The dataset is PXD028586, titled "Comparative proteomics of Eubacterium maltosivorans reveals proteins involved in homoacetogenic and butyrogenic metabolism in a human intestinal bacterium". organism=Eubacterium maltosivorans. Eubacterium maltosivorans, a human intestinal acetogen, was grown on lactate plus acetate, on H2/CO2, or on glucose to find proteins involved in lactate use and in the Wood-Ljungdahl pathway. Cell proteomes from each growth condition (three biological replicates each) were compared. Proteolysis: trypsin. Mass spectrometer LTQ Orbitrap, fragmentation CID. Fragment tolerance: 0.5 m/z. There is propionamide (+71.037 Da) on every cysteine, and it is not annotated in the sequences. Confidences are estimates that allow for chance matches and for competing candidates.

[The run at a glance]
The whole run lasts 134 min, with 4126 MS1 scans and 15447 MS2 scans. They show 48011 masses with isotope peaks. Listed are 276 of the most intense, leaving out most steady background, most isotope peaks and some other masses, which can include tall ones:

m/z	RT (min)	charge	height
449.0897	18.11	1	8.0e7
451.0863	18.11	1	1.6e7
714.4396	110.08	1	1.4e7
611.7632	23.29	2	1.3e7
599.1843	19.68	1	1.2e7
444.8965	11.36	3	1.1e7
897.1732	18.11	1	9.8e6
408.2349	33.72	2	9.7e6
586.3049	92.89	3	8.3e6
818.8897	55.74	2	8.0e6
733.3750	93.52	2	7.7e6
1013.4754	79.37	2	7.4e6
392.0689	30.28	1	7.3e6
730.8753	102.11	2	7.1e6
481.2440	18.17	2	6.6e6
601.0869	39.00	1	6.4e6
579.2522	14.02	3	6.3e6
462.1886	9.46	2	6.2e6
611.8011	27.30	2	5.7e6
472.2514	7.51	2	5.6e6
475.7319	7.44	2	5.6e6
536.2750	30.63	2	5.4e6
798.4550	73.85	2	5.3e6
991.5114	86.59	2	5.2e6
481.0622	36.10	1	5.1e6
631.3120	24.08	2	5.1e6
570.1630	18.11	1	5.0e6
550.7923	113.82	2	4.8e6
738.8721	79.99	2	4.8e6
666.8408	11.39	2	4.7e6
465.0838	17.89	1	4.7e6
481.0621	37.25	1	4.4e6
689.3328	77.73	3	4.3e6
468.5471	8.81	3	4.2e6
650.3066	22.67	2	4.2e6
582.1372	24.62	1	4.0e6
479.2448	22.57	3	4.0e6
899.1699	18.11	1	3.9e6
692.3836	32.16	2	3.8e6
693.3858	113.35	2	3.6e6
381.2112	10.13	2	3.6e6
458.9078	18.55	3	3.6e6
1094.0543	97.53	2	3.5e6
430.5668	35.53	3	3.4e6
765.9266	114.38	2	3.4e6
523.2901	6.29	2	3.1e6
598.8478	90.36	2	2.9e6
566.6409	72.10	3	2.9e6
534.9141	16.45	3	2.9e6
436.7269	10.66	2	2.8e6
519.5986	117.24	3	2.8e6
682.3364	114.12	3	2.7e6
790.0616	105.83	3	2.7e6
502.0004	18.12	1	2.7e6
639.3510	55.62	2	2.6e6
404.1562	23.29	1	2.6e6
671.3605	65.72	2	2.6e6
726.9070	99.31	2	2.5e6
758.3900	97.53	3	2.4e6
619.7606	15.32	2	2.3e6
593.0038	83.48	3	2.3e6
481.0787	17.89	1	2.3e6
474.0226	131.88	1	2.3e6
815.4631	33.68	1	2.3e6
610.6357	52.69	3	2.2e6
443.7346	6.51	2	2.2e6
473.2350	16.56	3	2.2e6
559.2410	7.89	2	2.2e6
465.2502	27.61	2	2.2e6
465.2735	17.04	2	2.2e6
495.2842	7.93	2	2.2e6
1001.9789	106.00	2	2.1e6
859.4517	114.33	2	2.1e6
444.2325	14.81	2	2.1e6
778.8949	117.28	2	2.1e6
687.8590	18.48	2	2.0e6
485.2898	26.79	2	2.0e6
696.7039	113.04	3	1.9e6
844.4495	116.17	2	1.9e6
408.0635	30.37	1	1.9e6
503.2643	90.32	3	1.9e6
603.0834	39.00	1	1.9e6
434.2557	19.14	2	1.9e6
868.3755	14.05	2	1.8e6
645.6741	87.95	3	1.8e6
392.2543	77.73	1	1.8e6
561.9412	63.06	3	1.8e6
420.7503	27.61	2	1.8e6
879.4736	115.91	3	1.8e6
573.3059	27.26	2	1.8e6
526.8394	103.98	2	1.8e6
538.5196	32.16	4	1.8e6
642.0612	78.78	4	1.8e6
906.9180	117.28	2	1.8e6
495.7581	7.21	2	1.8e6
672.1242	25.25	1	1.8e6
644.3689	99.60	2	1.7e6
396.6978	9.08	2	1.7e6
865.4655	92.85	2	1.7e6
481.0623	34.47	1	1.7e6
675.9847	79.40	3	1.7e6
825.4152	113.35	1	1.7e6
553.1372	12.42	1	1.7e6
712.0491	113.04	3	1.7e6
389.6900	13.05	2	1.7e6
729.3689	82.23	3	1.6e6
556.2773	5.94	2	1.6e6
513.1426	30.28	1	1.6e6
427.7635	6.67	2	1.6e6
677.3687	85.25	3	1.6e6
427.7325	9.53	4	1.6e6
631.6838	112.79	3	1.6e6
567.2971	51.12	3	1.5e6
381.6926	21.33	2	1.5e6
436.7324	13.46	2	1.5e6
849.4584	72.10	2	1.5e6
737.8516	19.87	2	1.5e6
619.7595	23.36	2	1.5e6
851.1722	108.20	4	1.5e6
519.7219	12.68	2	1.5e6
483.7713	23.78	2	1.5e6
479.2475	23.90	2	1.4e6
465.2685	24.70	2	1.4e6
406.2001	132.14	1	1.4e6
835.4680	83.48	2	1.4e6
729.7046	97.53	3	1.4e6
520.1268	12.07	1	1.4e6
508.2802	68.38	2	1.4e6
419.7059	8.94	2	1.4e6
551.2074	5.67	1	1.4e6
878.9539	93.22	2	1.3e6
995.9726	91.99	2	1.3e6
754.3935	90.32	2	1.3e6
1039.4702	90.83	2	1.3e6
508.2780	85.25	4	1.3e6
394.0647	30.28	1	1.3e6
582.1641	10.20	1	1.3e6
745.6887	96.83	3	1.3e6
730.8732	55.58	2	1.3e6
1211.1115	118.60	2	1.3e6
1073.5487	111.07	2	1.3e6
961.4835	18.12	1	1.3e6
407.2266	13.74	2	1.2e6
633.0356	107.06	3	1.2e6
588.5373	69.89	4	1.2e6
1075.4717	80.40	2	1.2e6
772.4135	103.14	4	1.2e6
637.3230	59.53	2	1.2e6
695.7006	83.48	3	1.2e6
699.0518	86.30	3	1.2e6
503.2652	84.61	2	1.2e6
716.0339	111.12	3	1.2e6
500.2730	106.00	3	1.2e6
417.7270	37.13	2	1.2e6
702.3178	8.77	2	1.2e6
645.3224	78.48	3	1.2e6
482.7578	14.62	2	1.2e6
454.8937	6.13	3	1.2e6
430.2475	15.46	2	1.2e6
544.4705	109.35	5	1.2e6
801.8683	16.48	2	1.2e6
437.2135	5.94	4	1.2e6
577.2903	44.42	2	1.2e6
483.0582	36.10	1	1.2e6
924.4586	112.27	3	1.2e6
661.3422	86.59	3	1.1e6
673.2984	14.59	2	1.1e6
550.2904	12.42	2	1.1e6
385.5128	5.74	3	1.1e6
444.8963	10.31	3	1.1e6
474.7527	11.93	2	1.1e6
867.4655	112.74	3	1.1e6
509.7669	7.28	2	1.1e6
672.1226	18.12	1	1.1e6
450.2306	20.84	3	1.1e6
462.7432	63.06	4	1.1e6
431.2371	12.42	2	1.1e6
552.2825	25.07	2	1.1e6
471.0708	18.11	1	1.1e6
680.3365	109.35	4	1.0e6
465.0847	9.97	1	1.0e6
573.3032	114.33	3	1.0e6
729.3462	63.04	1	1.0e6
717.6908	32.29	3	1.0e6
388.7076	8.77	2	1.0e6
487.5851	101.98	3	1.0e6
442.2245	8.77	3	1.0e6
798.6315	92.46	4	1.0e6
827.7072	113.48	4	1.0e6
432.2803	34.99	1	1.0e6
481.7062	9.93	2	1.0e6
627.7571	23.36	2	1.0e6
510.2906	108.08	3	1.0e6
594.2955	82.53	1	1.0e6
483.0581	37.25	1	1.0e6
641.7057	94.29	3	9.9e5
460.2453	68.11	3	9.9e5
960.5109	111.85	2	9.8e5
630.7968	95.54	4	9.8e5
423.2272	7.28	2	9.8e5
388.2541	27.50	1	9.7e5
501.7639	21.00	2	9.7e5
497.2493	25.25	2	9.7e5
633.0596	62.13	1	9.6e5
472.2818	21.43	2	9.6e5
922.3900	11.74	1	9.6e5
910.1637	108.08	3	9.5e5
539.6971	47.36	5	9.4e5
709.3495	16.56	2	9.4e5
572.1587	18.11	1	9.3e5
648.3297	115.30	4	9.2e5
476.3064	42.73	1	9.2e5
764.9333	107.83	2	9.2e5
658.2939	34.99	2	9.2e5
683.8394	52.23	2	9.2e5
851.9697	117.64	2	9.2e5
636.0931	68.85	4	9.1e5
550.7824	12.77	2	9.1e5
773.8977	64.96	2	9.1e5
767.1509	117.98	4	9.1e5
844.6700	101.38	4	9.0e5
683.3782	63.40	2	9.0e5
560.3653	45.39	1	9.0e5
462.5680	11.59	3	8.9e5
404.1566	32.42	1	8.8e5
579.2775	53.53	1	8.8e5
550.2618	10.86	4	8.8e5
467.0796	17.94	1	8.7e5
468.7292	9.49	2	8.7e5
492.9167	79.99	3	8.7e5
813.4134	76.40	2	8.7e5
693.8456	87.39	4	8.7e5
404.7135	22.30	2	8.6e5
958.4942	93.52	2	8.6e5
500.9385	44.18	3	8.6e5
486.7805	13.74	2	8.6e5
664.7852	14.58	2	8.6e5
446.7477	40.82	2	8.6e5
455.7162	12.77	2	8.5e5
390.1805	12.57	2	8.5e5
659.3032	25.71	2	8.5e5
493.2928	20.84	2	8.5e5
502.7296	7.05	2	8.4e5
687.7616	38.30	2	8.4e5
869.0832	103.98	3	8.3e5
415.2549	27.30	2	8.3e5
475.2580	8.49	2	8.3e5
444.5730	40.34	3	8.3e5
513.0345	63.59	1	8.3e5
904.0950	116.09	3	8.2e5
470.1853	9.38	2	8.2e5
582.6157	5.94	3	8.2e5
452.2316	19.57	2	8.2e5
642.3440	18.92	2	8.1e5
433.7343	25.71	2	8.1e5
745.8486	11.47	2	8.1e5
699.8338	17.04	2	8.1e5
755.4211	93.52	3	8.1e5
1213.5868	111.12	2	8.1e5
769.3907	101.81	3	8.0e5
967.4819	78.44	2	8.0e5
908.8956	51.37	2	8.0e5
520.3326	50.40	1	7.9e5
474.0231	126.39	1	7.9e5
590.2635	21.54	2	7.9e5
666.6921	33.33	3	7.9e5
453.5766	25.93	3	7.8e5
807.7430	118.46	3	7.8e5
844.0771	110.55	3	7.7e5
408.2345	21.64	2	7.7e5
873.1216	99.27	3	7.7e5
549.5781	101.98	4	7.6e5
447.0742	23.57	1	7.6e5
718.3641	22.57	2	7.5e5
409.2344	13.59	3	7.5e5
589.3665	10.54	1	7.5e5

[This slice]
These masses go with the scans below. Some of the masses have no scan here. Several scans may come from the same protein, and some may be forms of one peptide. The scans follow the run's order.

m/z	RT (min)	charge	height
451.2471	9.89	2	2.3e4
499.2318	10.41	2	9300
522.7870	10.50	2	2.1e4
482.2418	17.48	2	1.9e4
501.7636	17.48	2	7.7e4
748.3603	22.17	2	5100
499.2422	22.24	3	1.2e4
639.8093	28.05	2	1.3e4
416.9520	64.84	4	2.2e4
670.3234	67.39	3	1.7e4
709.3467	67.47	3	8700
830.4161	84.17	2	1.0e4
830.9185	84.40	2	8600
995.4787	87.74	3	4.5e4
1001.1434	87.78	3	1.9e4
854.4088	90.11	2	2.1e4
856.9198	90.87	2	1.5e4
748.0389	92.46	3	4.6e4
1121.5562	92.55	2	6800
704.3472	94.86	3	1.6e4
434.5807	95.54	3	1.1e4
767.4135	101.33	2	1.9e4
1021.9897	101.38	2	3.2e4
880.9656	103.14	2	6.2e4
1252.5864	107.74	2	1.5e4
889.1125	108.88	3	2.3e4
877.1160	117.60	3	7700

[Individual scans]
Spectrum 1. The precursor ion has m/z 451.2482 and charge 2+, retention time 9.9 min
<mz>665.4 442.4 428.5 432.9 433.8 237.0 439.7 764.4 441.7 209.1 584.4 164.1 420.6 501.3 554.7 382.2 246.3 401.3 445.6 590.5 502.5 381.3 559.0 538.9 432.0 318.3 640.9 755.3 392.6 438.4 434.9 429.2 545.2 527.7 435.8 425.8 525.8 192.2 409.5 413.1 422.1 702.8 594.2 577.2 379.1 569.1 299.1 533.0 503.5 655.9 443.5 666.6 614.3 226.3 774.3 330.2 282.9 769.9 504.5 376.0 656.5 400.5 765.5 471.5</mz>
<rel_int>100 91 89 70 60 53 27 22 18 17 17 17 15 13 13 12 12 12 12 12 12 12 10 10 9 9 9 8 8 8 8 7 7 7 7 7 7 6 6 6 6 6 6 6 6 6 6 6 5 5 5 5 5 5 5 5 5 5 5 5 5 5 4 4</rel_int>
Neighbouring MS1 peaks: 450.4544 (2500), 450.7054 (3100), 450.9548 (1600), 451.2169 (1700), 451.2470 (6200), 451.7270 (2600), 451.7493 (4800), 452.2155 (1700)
What each peak is: y6 at 665.4, precursor-H2O^2 at 442.4, b2 at 237.0, y7 at 764.4, a2 at 209.1, b5 at 584.4, b3-H2O at 382.2, y3 at 318.3, b7 at 755.3, y7 M+1 at 765.5
Interpretation: HVYAIGNK
Confidence in the match: 99%
Source protein: Carbon monoxide dehydrogenase (CPZ25_018710, A0A4P9CC58)

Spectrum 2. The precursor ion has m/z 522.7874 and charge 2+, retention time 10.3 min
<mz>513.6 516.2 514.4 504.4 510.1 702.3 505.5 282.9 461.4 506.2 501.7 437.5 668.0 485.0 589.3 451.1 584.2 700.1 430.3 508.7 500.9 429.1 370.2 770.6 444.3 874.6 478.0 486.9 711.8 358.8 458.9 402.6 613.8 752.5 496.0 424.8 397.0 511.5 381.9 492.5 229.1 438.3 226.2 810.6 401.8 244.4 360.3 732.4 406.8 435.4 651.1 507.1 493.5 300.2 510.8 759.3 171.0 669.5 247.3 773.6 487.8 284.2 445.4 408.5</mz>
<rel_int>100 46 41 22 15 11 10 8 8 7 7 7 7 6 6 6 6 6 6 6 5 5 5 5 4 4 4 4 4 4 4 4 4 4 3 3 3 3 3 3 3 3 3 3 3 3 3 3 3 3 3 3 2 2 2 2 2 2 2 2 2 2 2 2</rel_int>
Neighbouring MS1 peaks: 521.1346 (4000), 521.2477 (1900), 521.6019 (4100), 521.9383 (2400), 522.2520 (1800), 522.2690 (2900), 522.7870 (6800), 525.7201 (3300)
What each peak is: precursor-H2O^2 at 513.6, y6 at 702.3, y5 at 589.3, b6 at 584.2, y8 at 874.6, b2 at 171.0
Interpretation: VATAIQDQAK
Confidence in the match: 95%
Source protein: ABC transporter substrate-binding protein (CPZ25_018605, A0A4P9CC44)

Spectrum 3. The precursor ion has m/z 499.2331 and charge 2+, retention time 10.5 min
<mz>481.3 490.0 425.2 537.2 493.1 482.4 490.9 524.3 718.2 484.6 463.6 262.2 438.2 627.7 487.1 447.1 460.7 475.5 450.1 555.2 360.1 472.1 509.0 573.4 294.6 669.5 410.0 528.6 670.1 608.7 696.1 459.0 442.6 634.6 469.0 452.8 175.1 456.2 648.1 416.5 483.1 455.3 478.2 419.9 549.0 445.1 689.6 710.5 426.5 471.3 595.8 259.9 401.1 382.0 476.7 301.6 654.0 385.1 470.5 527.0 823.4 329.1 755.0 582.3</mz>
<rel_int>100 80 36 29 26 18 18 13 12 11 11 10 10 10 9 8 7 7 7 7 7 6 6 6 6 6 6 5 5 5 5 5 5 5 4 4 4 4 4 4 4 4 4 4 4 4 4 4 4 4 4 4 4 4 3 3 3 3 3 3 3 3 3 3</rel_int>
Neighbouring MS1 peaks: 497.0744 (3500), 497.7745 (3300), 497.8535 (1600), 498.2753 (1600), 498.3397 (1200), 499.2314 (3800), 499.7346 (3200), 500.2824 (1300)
What each peak is: precursor-H2O^2 at 490.0, y3 at 425.2, y4 at 524.3, b7-H2O at 718.2, y2 at 262.2, b6-H2O at 555.2, b6 at 573.4, y1 at 175.1, b5-H2O at 456.2, b8 at 823.4
Interpretation: EGEGTVYSR
Confidence in the match: 95%
Source protein: Uncharacterized protein (CPZ25_006420, A0A4P9C8J0)

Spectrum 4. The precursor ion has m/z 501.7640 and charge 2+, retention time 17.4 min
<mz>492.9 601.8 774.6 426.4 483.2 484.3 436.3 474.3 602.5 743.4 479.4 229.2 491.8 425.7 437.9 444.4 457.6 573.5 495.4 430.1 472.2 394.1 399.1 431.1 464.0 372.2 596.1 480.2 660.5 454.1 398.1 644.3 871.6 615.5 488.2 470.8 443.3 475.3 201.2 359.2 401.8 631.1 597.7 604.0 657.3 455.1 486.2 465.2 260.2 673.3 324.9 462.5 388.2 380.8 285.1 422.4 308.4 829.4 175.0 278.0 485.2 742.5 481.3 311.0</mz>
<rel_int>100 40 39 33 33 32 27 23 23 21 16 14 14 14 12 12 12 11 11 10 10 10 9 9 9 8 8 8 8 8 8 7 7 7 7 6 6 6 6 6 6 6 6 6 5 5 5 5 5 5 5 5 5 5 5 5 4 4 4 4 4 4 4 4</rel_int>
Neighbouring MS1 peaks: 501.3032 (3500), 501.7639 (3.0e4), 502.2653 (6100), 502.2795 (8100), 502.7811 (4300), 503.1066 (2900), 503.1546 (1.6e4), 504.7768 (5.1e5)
What each peak is: precursor-H2O^2 at 492.9, y7 at 774.6, y4 at 474.3, b2 at 229.2, y5 at 573.5, b4 at 430.1, y6 at 660.5, b6 at 644.3, y4 M+1 at 475.3, a2 at 201.2, y3 at 359.2, y1 at 175.0
Interpretation: VENSVDAIR
Confidence in the match: 99%
Source protein: Acetylglutamate kinase (argB, A0A4P9C716)

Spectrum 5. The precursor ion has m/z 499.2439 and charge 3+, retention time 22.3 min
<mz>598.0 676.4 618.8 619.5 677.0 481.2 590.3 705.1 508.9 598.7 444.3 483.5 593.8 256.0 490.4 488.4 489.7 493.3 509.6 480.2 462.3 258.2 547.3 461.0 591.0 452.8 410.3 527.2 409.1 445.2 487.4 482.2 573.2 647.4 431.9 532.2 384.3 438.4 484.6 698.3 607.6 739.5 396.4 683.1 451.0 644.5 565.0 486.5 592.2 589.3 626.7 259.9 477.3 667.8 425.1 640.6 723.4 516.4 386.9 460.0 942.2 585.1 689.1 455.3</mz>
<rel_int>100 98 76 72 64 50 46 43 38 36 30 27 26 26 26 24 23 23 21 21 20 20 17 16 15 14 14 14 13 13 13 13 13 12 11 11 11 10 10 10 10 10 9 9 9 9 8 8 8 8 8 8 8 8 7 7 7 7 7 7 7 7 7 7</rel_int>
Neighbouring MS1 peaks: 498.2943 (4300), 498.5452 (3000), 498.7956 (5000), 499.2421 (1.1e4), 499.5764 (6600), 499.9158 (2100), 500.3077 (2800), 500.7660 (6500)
What each peak is: y12^2 at 676.4, y11^2 at 618.8, y10^2 at 590.3, y13^2 at 705.1, y9^2 at 508.9, y8^2 at 444.3, b5 at 480.2, b9^2 or b5-H2O at 462.3, y7^2 at 409.1, y5 at 573.2, b8^2 at 384.3, b3 at 259.9, y4 at 516.4
Interpretation: SGDGYEASRGELVR
Confidence in the match: 99%
Source protein: Radical SAM protein (CPZ25_011300, A0A4P9C8P8)

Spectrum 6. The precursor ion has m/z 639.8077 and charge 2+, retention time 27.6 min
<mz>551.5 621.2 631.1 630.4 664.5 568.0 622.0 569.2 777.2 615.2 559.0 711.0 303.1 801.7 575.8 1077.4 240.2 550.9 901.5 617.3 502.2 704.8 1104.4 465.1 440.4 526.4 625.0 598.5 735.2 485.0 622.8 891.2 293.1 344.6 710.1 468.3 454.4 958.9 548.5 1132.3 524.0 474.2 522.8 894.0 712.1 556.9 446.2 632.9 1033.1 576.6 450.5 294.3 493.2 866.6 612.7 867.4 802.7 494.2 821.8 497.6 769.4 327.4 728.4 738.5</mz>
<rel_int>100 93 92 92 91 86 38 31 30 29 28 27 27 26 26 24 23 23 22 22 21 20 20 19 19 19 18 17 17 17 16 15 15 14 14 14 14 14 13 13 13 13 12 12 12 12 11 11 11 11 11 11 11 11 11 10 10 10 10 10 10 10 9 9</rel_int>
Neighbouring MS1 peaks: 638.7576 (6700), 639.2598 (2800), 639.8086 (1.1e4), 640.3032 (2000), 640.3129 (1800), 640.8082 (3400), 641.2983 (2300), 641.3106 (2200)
What each peak is: y5 at 551.5, precursor-H2O^2 at 631.1, y6 at 664.5, y7 at 777.2, b6 at 615.2, y3 at 303.1, y10 at 1077.4, b5 at 502.2, b11 at 1104.4, b5-NH3 at 485.0, a5 at 474.2, y8^2 at 446.2, b7 at 728.4
Interpretation: SNDANIITM(ox)GAR
Confidence in the match: 99%
Source protein: RpiB/LacA/LacB family sugar-phosphate isomerase (CPZ25_014535, A0A4P9CAJ9)

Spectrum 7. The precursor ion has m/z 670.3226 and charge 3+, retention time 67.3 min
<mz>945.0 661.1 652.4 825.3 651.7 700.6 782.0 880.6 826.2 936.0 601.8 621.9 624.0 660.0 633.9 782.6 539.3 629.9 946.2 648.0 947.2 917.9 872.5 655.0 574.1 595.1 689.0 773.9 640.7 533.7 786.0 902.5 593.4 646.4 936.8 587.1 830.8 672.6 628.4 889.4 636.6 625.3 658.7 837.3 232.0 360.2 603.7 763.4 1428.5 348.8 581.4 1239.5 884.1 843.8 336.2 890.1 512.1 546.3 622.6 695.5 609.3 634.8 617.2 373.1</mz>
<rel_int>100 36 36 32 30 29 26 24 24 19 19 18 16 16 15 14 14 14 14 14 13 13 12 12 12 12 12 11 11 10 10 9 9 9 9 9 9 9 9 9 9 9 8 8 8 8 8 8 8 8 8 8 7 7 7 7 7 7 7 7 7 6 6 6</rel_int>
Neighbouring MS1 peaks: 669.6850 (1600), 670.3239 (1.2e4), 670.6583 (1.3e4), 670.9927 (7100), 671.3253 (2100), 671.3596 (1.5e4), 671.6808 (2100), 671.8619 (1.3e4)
What each peak is: y15^2 at 825.3, y13^2 at 700.6, y14^2 at 782.0, y16-H2O^2 at 880.6, y17^2 at 917.9, y8 at 872.5, y11^2 at 587.1, y16^2 at 889.4, y6 at 636.6, b7 at 837.3, b2 at 232.0, b3 at 360.2, b9^2 at 512.1
Interpretation: CGQSYNINADHVAYAIAK
Confidence in the match: 90%
Source protein: Acetylglutamate kinase (argB, A0A4P9C716)

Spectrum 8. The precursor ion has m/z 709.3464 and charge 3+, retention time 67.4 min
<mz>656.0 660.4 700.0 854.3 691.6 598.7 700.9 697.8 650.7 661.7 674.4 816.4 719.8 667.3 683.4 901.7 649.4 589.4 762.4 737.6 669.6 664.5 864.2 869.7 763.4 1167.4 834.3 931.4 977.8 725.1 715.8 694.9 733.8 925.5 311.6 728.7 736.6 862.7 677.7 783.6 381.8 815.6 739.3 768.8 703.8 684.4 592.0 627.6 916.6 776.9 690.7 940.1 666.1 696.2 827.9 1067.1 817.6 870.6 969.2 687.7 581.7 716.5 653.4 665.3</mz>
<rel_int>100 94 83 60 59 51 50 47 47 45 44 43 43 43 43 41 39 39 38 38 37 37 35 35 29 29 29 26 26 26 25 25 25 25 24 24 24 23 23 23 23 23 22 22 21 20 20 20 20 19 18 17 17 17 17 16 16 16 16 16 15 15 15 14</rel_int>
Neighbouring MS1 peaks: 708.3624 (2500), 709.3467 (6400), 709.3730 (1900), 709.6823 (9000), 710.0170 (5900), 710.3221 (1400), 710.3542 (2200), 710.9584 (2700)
What each peak is: b12^2 at 656.0, y6 at 660.4, b11^2 at 598.7, y8 at 816.4, b6 at 649.4, y5 at 589.4, b17^2 at 869.7, b16^2 at 834.3, y9 at 931.4, b14-H2O^2 at 725.1, b14^2 at 733.8, b7 at 736.6, y14^2 at 739.3, y13^2 at 696.2
Interpretation: IADHIVSTNDEDGVAEAIEK
Confidence in the match: 99%
Source protein: HAD family phosphatase (CPZ25_009635, A0A2A5T8G3)

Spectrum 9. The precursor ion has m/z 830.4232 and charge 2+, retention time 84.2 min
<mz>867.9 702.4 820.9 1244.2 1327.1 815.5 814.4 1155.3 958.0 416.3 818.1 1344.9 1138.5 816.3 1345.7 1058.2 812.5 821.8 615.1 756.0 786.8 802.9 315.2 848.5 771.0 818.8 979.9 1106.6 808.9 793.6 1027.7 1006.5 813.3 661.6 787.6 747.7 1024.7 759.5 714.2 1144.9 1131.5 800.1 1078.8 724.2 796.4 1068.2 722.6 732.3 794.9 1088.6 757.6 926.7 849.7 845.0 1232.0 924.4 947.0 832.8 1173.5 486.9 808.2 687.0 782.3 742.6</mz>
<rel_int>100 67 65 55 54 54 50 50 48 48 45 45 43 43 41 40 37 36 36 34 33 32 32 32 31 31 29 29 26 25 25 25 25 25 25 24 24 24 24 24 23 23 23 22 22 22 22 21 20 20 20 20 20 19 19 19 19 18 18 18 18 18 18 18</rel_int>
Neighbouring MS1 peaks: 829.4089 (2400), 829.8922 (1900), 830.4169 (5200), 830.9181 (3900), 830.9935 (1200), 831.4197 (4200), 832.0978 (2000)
What each peak is: y8 at 702.4, y9 at 815.5, y4 at 416.3, y3 at 315.2, b6-H2O at 714.2, b6 at 732.3, b11 at 1173.5
Interpretation: EALCDELLSGAATPAK
Confidence in the match: 90%
Source protein: ABC transporter substrate-binding protein (CPZ25_018605, A0A4P9CC44)

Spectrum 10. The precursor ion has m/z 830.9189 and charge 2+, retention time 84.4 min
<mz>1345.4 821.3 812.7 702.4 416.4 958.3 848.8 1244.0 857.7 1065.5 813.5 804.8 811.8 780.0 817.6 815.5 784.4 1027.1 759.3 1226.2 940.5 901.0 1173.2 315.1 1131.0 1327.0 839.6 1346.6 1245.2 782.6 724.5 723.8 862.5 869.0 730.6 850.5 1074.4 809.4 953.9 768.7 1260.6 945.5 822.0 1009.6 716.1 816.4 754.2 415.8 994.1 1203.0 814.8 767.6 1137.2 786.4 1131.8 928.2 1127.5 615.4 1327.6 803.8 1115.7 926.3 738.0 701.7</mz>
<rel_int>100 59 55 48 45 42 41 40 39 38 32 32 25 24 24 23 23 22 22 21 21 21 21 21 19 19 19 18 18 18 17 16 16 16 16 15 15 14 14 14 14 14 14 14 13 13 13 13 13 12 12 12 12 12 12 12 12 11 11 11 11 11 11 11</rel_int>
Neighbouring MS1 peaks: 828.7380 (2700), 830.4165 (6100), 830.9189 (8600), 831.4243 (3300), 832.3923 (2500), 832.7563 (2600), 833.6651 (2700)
What each peak is: b13 at 1345.4, precursor-H2O^2 at 821.3, y8 at 702.4, b8 at 958.3, y9 at 815.5, y3 at 315.1, y9 M+1 at 816.4, y7 at 615.4, b13-H2O at 1327.6
Interpretation: EALCDELLSGAATPAK at M+1
Confidence in the match: 99%
Source protein: ABC transporter substrate-binding protein (CPZ25_018605, A0A4P9CC44)

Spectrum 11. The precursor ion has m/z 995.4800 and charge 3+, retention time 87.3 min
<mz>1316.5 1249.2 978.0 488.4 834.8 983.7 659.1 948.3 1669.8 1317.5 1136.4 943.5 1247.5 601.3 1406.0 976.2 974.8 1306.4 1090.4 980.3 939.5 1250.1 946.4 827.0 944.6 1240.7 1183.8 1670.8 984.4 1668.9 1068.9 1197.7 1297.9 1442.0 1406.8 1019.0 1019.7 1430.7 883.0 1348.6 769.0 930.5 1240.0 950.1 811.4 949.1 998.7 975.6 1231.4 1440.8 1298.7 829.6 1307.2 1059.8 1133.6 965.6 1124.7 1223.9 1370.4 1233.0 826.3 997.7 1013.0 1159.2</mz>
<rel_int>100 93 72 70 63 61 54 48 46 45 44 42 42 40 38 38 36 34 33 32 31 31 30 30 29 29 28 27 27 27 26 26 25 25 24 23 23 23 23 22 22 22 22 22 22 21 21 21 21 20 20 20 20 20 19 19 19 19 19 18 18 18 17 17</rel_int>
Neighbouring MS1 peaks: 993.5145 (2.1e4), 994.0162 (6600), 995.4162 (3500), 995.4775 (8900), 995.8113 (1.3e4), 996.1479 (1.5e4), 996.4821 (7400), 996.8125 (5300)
What each peak is: y11 at 1316.5, b22^2 at 1249.2, y4 at 488.4, b15^2 at 834.8, y11^2 at 659.1, b9 or b17^2 at 948.3, y11 M+1 at 1317.5, b20^2 at 1136.4, y8 at 943.5, y21^2 at 1247.5, y5 at 601.3, b25^2 at 1406.0, b23^2 at 1306.4, y9 at 1090.4, y8 M+1 at 944.6, y18^2 at 1068.9, y22^2 at 1297.9, y17^2 at 1019.0, y12 at 1430.7, y23^2 at 1348.6, b14-H2O^2 at 769.0, b9-H2O at 930.5, b22-H2O^2 at 1240.0, y7-H2O at 811.4, y7 at 829.6, b24^2 at 1370.4
Interpretation: MSATTTQQVSNKYNNPEFNDLINQAR
Confidence in the match: 99%
Source protein: ABC transporter substrate-binding protein (CPZ25_018605, A0A4P9CC44)

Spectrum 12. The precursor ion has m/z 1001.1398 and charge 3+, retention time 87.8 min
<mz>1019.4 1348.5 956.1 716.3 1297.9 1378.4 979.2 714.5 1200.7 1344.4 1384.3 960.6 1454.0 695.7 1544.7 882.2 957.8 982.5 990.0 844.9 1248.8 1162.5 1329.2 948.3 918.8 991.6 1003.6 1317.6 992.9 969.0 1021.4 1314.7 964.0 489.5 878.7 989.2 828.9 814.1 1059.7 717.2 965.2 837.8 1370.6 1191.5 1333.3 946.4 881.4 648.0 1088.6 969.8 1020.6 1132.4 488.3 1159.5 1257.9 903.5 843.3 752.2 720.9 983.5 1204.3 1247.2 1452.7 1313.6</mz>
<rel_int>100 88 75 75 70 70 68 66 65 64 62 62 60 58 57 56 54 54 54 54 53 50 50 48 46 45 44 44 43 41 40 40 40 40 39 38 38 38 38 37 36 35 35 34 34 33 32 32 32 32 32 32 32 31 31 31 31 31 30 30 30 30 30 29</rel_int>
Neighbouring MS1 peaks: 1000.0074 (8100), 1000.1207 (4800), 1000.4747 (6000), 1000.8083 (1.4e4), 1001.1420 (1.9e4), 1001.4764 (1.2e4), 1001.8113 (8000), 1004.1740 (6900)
Relative to scan 11, this peptide measures about 16.98 Da heavier. The peaks in common include that scan's y4, y17^2 and y23^2. Moved by the same mass, divided by the ion's charge: scan 11's b15^2 to 843.3, b22^2 to 1257.9, b23^2 to 1314.7.
What each peak is: y17^2 at 1019.4, y23^2 at 1348.5, b17^2 at 956.1, y6 at 714.5, y24^2 at 1384.3, y15^2 at 918.8, y11 at 1317.6, b23^2 at 1314.7, y4 at 488.3, b22^2 at 1257.9, b15^2 at 843.3
Interpretation: M(ox)SATTTQQVSNKYNNPEFN(deam)DLINQAR
Confidence in the match: 55%
Close rivals: M(ox)SATTTQQVSN(deam)KYNNPEFNDLINQAR (confidence 10%); M(ox)SATTTQQVSNKYNN(deam)PEFNDLINQAR (confidence 5%); M(ox)SATTTQQVSNKYNNPEFNDLINQAR at M+1 (confidence 5%); none of these (confidence 25%)
Source protein: ABC transporter substrate-binding protein (CPZ25_018605, A0A4P9CC44), if the peptide is right

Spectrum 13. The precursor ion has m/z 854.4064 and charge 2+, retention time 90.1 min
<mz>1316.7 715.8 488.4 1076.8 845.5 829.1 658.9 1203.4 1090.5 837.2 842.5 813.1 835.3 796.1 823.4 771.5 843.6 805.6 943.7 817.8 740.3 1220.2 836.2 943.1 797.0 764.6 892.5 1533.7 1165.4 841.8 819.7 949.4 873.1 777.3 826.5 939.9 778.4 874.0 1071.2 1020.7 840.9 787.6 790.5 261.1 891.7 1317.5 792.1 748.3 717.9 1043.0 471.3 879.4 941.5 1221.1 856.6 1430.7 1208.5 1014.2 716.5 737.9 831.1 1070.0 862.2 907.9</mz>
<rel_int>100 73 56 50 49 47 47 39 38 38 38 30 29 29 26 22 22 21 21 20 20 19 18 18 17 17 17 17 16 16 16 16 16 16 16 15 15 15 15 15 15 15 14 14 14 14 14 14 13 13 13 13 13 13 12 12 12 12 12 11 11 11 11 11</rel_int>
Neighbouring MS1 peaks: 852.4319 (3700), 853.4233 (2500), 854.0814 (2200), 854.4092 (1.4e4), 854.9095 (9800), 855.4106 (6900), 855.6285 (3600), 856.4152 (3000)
Relative to scan 11, this peptide measures about 1276.62 Da lighter. Recurring here: that scan's y4, y7, y8, y9, y11, y11^2 and y12.
What each peak is: y11 at 1316.7, y12^2 at 715.8, y4 at 488.4, precursor-H2O^2 at 845.5, y7 at 829.1, y11^2 at 658.9, y9 at 1090.5, y8 at 943.7, b13 at 1533.7, b2-NH3 at 261.1, b6-NH3 at 748.3, b4-H2O or y4-NH3 at 471.3, b7 at 879.4, y12 at 1430.7, b7-NH3 at 862.2
Interpretation: YNNPEFNDLINQAR
Confidence in the match: 99%
Source protein: ABC transporter substrate-binding protein (CPZ25_018605, A0A4P9CC44)

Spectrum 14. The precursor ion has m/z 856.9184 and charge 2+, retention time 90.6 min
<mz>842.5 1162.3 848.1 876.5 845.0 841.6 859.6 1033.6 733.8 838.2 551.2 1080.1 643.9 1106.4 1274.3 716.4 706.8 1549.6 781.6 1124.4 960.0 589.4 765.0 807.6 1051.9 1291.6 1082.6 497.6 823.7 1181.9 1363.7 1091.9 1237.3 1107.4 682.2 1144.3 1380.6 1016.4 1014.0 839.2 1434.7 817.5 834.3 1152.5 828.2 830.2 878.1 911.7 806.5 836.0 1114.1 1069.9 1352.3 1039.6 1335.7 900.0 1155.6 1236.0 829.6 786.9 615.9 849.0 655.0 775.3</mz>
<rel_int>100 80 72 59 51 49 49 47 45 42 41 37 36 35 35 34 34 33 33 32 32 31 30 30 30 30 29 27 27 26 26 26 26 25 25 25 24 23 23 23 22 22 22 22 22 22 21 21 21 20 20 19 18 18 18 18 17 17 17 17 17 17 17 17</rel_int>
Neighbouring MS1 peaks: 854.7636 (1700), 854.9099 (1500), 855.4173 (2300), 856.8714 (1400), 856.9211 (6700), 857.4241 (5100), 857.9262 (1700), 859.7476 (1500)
What each peak is: precursor-H2O^2 at 848.1, y12^2 at 733.8, y4 at 551.2, y6 at 781.6, y9 at 1124.4, b5 at 589.4, b11 at 1291.6, y5 at 682.2
Interpretation: FVNDLNTQVMEFQK
Confidence in the match: 99%
Source protein: ABC transporter substrate-binding protein (CPZ25_018605, A0A4P9CC44)

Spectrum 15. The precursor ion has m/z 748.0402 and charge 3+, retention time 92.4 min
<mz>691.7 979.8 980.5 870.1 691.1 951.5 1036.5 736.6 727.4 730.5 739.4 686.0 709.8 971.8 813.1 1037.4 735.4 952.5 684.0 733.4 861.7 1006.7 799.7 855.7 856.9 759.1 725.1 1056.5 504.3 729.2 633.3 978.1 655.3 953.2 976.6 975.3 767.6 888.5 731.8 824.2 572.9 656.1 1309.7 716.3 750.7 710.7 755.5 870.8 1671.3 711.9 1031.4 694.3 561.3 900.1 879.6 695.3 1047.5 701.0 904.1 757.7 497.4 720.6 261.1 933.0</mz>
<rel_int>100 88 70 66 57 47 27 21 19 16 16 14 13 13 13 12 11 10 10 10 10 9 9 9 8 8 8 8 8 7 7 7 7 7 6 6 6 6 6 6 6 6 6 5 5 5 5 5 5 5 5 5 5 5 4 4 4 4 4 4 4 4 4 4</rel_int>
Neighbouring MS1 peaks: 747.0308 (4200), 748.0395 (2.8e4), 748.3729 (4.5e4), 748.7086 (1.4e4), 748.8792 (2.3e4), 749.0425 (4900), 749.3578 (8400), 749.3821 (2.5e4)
What each peak is: y18^3 at 691.7, y17^2 at 979.8, y15^2 at 870.1, y16^2 at 951.5, y18^2 at 1036.5, y14^2 at 813.1, b7 at 733.4, y15-NH3^2 at 861.7, b5 at 504.3, y19^3 at 729.2, y11^2 at 655.3, y11 at 1309.7, b7-NH3 at 716.3, y13^2 at 755.5
Interpretation: GLLGYNDSLPAYEYNPEKAK
Confidence in the match: 99%
Source protein: ABC transporter substrate-binding protein (CPZ25_018605, A0A4P9CC44)

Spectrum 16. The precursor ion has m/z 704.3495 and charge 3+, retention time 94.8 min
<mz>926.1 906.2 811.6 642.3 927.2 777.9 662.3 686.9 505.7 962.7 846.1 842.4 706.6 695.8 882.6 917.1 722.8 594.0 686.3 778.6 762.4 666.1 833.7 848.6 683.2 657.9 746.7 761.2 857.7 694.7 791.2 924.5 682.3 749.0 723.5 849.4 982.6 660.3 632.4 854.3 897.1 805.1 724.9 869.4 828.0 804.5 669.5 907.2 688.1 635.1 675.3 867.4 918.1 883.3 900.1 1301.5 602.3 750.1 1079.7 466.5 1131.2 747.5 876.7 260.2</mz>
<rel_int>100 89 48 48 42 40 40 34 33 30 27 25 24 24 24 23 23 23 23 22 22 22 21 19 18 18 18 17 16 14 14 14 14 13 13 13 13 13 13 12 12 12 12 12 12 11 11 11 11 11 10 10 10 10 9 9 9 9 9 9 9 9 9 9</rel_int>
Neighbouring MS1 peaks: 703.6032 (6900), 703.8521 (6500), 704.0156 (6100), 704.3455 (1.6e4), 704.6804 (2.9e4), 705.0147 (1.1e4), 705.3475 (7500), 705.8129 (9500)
What each peak is: b16^2 at 926.1, y15^2 at 906.2, y16^3 at 642.3, y16^2 at 962.7, b7 at 842.4, b16-H2O^2 at 917.1, b10^2 at 594.0, b13^2 at 761.2, y8 at 924.5, b17^2 at 982.6, y11^2 at 635.1, y7 at 867.4, y2 at 260.2
Interpretation: DAIYEHLKSEGYDITDLK at M+1
Confidence in the match: 90%
Source protein: RpiB/LacA/LacB family sugar-phosphate isomerase (CPZ25_014535, A0A4P9CAJ9)

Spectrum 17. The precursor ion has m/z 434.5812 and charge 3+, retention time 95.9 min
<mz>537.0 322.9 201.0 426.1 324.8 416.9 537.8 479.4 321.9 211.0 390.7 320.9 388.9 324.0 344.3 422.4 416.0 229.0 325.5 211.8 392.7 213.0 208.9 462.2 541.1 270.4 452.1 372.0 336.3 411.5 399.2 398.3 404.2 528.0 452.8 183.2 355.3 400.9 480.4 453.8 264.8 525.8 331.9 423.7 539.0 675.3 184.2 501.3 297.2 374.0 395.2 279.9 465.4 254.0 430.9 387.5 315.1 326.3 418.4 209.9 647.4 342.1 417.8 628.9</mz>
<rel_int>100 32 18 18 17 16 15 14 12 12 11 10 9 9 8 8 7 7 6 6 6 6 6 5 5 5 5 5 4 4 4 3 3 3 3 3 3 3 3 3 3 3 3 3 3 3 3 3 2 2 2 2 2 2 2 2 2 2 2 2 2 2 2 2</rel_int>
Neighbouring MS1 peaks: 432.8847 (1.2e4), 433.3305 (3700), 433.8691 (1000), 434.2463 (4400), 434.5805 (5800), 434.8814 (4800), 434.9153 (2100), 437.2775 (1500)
What each peak is: no ion series assigned
Interpretation: unknown

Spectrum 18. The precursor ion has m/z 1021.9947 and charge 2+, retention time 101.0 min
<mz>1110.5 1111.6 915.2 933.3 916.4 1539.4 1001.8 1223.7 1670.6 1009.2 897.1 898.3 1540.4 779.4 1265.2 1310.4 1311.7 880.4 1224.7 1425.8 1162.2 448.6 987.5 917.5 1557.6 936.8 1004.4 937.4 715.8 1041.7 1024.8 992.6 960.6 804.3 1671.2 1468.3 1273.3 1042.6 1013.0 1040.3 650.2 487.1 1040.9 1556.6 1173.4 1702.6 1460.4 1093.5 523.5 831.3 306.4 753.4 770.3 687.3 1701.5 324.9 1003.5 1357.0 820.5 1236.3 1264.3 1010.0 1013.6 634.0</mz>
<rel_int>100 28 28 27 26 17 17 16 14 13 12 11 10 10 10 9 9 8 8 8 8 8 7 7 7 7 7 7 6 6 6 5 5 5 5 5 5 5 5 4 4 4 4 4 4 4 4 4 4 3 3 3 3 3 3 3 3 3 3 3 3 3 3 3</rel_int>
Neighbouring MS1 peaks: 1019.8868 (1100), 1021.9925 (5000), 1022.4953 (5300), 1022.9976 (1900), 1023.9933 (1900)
Relative to scan 15, the neutral mass is about 199.12 Da lighter. Shifted by that mass, divided by the ion's charge: scan 15's y11 to 1110.5 (y9 here), y15^2 to 770.3 (y13^2 here), y17^2 to 880.4 (y15^2 here), y18^2 to 936.8 (y16^2 here).
What each peak is: y9 at 1110.5, y9 M+1 at 1111.6, b9-H2O at 915.2, b9 at 933.3, y13 at 1539.4, y10 at 1223.7, b15 at 1670.6, y13 M+1 at 1540.4, y6 at 779.4, y11 at 1310.4, y15^2 at 880.4, y10 M+1 at 1224.7, y12 at 1425.8, y16^2 at 936.8, precursor-H2O^2 at 1013.0, y5 at 650.2, y4 at 487.1, b14 at 1556.6, y14 at 1702.6, y9-NH3 at 1093.5, y13^2 at 770.3, b8 at 820.5
Interpretation: GLLGYNDSLPAYEYNPEK
Confidence in the match: 99%
Source protein: ABC transporter substrate-binding protein (CPZ25_018605, A0A4P9CC44)

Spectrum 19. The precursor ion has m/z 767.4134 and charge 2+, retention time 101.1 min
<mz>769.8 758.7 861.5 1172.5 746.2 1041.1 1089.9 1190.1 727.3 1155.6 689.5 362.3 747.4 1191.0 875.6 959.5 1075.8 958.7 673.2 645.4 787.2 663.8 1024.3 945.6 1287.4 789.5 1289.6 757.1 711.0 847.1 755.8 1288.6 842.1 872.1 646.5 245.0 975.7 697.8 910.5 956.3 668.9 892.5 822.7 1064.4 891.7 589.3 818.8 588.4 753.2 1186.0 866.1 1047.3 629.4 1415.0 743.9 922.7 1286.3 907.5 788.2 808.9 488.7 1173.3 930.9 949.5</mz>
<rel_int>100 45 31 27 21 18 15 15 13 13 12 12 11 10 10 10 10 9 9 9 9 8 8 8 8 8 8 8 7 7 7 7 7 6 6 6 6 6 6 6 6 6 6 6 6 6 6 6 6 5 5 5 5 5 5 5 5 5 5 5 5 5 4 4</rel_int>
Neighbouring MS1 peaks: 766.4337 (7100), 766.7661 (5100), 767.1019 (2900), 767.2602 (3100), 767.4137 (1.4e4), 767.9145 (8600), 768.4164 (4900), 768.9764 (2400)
What each peak is: precursor-H2O^2 at 758.7, y8 at 861.5, y7 at 746.2, y10 at 1089.9, y6 at 689.5, y3 at 362.3, y7 M+1 at 747.4, b6 at 673.2, a6 or y12^2 at 645.4, b2 at 245.0, y5 at 588.4
Interpretation: MIVTDLDGTLLNTK
Confidence in the match: 99%
Source protein: HAD family phosphatase (CPZ25_009635, A0A2A5T8G3)

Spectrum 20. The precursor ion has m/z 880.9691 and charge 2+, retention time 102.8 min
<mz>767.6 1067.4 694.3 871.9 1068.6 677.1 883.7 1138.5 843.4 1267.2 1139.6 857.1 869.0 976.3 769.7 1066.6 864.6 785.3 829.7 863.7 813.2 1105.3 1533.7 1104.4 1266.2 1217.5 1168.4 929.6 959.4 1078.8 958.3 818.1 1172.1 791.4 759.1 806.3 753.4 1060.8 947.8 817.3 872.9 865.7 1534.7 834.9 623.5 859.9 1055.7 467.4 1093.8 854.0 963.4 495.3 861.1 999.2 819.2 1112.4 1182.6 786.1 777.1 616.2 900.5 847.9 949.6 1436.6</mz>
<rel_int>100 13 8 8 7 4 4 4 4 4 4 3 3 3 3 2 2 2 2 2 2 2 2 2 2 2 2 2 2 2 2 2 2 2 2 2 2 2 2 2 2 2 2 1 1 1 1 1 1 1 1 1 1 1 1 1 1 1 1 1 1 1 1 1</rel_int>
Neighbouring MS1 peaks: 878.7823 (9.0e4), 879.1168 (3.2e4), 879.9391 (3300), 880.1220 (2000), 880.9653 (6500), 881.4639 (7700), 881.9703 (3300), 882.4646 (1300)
What each peak is: y15^2 at 767.6, y9 at 1067.4, b8 at 694.3, precursor-H2O^2 at 871.9, y9 M+1 at 1068.6, y10 at 1138.5, y10 M+1 at 1139.6, y15 at 1533.7, b12 at 1104.4, b13 at 1217.5, y15 M+1 at 1534.7
Interpretation: NIPGLGAAPESPIYFSK
Confidence in the match: 99%
Source protein: FAA hydrolase family protein (CPZ25_011075, A0A4P9C8E9)

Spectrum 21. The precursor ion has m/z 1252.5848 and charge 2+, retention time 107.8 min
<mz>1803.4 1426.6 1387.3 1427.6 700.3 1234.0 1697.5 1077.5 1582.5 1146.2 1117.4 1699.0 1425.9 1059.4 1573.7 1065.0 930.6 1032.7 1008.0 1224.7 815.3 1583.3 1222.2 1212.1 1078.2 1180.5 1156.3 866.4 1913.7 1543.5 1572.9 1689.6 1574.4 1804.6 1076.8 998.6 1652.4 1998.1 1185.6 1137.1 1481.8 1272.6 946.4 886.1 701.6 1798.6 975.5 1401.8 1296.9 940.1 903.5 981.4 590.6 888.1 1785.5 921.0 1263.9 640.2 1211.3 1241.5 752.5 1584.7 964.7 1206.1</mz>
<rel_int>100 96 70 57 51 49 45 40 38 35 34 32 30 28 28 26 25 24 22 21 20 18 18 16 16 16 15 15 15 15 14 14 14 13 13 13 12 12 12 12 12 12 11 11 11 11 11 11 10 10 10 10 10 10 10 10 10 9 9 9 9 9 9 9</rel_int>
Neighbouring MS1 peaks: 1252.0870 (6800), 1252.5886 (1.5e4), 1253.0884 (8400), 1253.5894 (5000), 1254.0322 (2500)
What each peak is: b16 at 1803.4, y12 at 1426.6, b12 at 1387.3, y12 M+1 at 1427.6, y6 at 700.3, y15 at 1697.5, b10 at 1077.5, y14 at 1582.5, y20^2 at 1146.2, b10-H2O at 1059.4, b14 at 1573.7, y8 at 930.6, y18^2 at 1008.0, y7 at 815.3, y14 M+1 at 1583.3, y17 at 1913.7, y16 at 1798.6, b8-H2O at 903.5
Interpretation: LVYLTDTDGVYM(ox)DADDPDSIIR at M+1
Confidence in the match: 99%
Source protein: Acetylglutamate kinase (argB, A0A4P9C716)

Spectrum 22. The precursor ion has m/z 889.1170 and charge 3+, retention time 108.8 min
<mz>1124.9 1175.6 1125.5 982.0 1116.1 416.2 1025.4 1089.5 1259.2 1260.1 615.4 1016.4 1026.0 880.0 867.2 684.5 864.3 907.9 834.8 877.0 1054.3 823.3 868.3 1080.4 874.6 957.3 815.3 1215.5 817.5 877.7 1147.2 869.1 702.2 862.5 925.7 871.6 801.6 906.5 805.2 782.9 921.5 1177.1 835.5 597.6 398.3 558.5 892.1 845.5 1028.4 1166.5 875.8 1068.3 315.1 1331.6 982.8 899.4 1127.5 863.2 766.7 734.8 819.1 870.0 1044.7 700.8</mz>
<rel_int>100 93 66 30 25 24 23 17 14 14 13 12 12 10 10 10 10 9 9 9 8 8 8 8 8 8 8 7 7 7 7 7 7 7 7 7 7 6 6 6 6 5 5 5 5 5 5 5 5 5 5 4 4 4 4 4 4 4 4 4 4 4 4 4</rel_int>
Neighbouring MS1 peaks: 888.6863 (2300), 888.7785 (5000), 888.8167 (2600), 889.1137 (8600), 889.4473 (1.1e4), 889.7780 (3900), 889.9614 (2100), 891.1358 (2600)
What each peak is: b21^2 at 1124.9, b22^2 at 1175.6, b17^2 at 982.0, b21-H2O^2 at 1116.1, y4 at 416.2, b18^2 at 1025.4, b20^2 at 1089.5, y7 at 615.4, b18-H2O^2 at 1016.4, y8-H2O at 684.5, b19^2 at 1054.3, y9 at 815.3, b15^2 at 869.1, y8 at 702.2, b16^2 at 925.7, y4-H2O at 398.3, y6 at 558.5, y3 at 315.1
Interpretation: EALSYAVDREALCDELLSGAATPAK at M+1
Confidence in the match: 90%
Source protein: ABC transporter substrate-binding protein (CPZ25_018605, A0A4P9CC44)

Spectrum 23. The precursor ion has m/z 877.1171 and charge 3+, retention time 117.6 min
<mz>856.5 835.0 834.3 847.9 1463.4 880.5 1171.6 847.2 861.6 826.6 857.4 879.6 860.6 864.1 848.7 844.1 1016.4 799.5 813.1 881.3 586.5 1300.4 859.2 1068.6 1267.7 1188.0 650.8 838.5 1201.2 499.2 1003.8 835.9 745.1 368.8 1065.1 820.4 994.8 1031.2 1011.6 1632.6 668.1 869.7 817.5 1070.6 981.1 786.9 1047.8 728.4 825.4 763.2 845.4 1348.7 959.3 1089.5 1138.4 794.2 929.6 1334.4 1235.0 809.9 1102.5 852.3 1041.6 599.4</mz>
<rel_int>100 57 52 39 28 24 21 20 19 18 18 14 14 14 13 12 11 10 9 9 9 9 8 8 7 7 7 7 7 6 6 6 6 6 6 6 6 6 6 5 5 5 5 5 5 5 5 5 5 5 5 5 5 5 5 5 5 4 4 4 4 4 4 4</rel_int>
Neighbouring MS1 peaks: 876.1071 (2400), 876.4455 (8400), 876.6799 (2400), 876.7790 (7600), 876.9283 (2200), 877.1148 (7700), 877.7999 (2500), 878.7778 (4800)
What each peak is: no ion series assigned
Interpretation: no peptide assigned

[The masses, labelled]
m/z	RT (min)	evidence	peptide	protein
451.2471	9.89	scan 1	HVYAIGNK	Carbon monoxide dehydrogenase (A0A4P9CC58)
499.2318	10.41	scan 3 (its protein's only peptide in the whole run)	EGEGTVYSR	Uncharacterized protein (A0A4P9C8J0) (rests on one peptide)
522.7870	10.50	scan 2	VATAIQDQAK	ABC transporter substrate-binding protein (A0A4P9CC44)
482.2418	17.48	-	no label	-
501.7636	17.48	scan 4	VENSVDAIR	argB
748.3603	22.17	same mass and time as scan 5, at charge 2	SGDGYEASRGELVR	Radical SAM protein (A0A4P9C8P8)
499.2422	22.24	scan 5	SGDGYEASRGELVR	Radical SAM protein (A0A4P9C8P8)
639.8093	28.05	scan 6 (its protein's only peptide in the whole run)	SNDANIITM(ox)GAR	RpiB/LacA/LacB family sugar-phosphate isomerase (A0A4P9CAJ9) (rests on one peptide)
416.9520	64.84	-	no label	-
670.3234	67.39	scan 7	CGQSYNINADHVAYAIAK	argB
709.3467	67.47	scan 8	IADHIVSTNDEDGVAEAIEK	HAD family phosphatase (A0A2A5T8G3)
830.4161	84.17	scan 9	EALCDELLSGAATPAK	ABC transporter substrate-binding protein (A0A4P9CC44)
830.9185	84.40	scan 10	EALCDELLSGAATPAK at M+1	ABC transporter substrate-binding protein (A0A4P9CC44)
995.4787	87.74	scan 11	MSATTTQQVSNKYNNPEFNDLINQAR	ABC transporter substrate-binding protein (A0A4P9CC44)
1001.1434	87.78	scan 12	M(ox)SATTTQQVSNKYNNPEFN(deam)DLINQAR (uncertain)	ABC transporter substrate-binding protein (A0A4P9CC44), if the peptide is right
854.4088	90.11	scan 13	YNNPEFNDLINQAR	ABC transporter substrate-binding protein (A0A4P9CC44)
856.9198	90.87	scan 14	FVNDLNTQVMEFQK	ABC transporter substrate-binding protein (A0A4P9CC44)
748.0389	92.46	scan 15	GLLGYNDSLPAYEYNPEKAK	ABC transporter substrate-binding protein (A0A4P9CC44)
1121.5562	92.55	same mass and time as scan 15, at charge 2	GLLGYNDSLPAYEYNPEKAK	ABC transporter substrate-binding protein (A0A4P9CC44)
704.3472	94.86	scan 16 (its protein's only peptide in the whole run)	DAIYEHLKSEGYDITDLK at M+1	RpiB/LacA/LacB family sugar-phosphate isomerase (A0A4P9CAJ9) (rests on one peptide)
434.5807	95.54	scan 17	no label	-
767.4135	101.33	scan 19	MIVTDLDGTLLNTK	HAD family phosphatase (A0A2A5T8G3)
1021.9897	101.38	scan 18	GLLGYNDSLPAYEYNPEK	ABC transporter substrate-binding protein (A0A4P9CC44)
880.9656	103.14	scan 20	NIPGLGAAPESPIYFSK	FAA hydrolase family protein (A0A4P9C8E9)
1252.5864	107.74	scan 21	LVYLTDTDGVYM(ox)DADDPDSIIR at M+1	argB
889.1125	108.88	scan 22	EALSYAVDREALCDELLSGAATPAK at M+1	ABC transporter substrate-binding protein (A0A4P9CC44)
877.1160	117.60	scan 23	no label	-

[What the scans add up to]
- Scans 2, 9, 10, 11, 13, 14, 15, 18 and 22: 8 peptides of ABC transporter substrate-binding protein (CPZ25_018605, A0A4P9CC44). These scans cover residues 242-255, 306-330, 336-355, 383-392 and 439-464 of its 525 residues. Scan 12 may belong here too.
- Scans 4, 7 and 21: 3 peptides of Acetylglutamate kinase (argB, A0A4P9C716). These scans cover residues 183-200, 207-228 and 252-260 of its 298 residues.
- Scans 6 and 16: 2 peptides of RpiB/LacA/LacB family sugar-phosphate isomerase (CPZ25_014535, A0A4P9CAJ9). These scans cover residues 16-33 and 98-109 of its 149 residues.
- Scans 8 and 19: 2 peptides of HAD family phosphatase (CPZ25_009635, A0A2A5T8G3). These scans cover residues 5-18 and 252-271 of its 274 residues.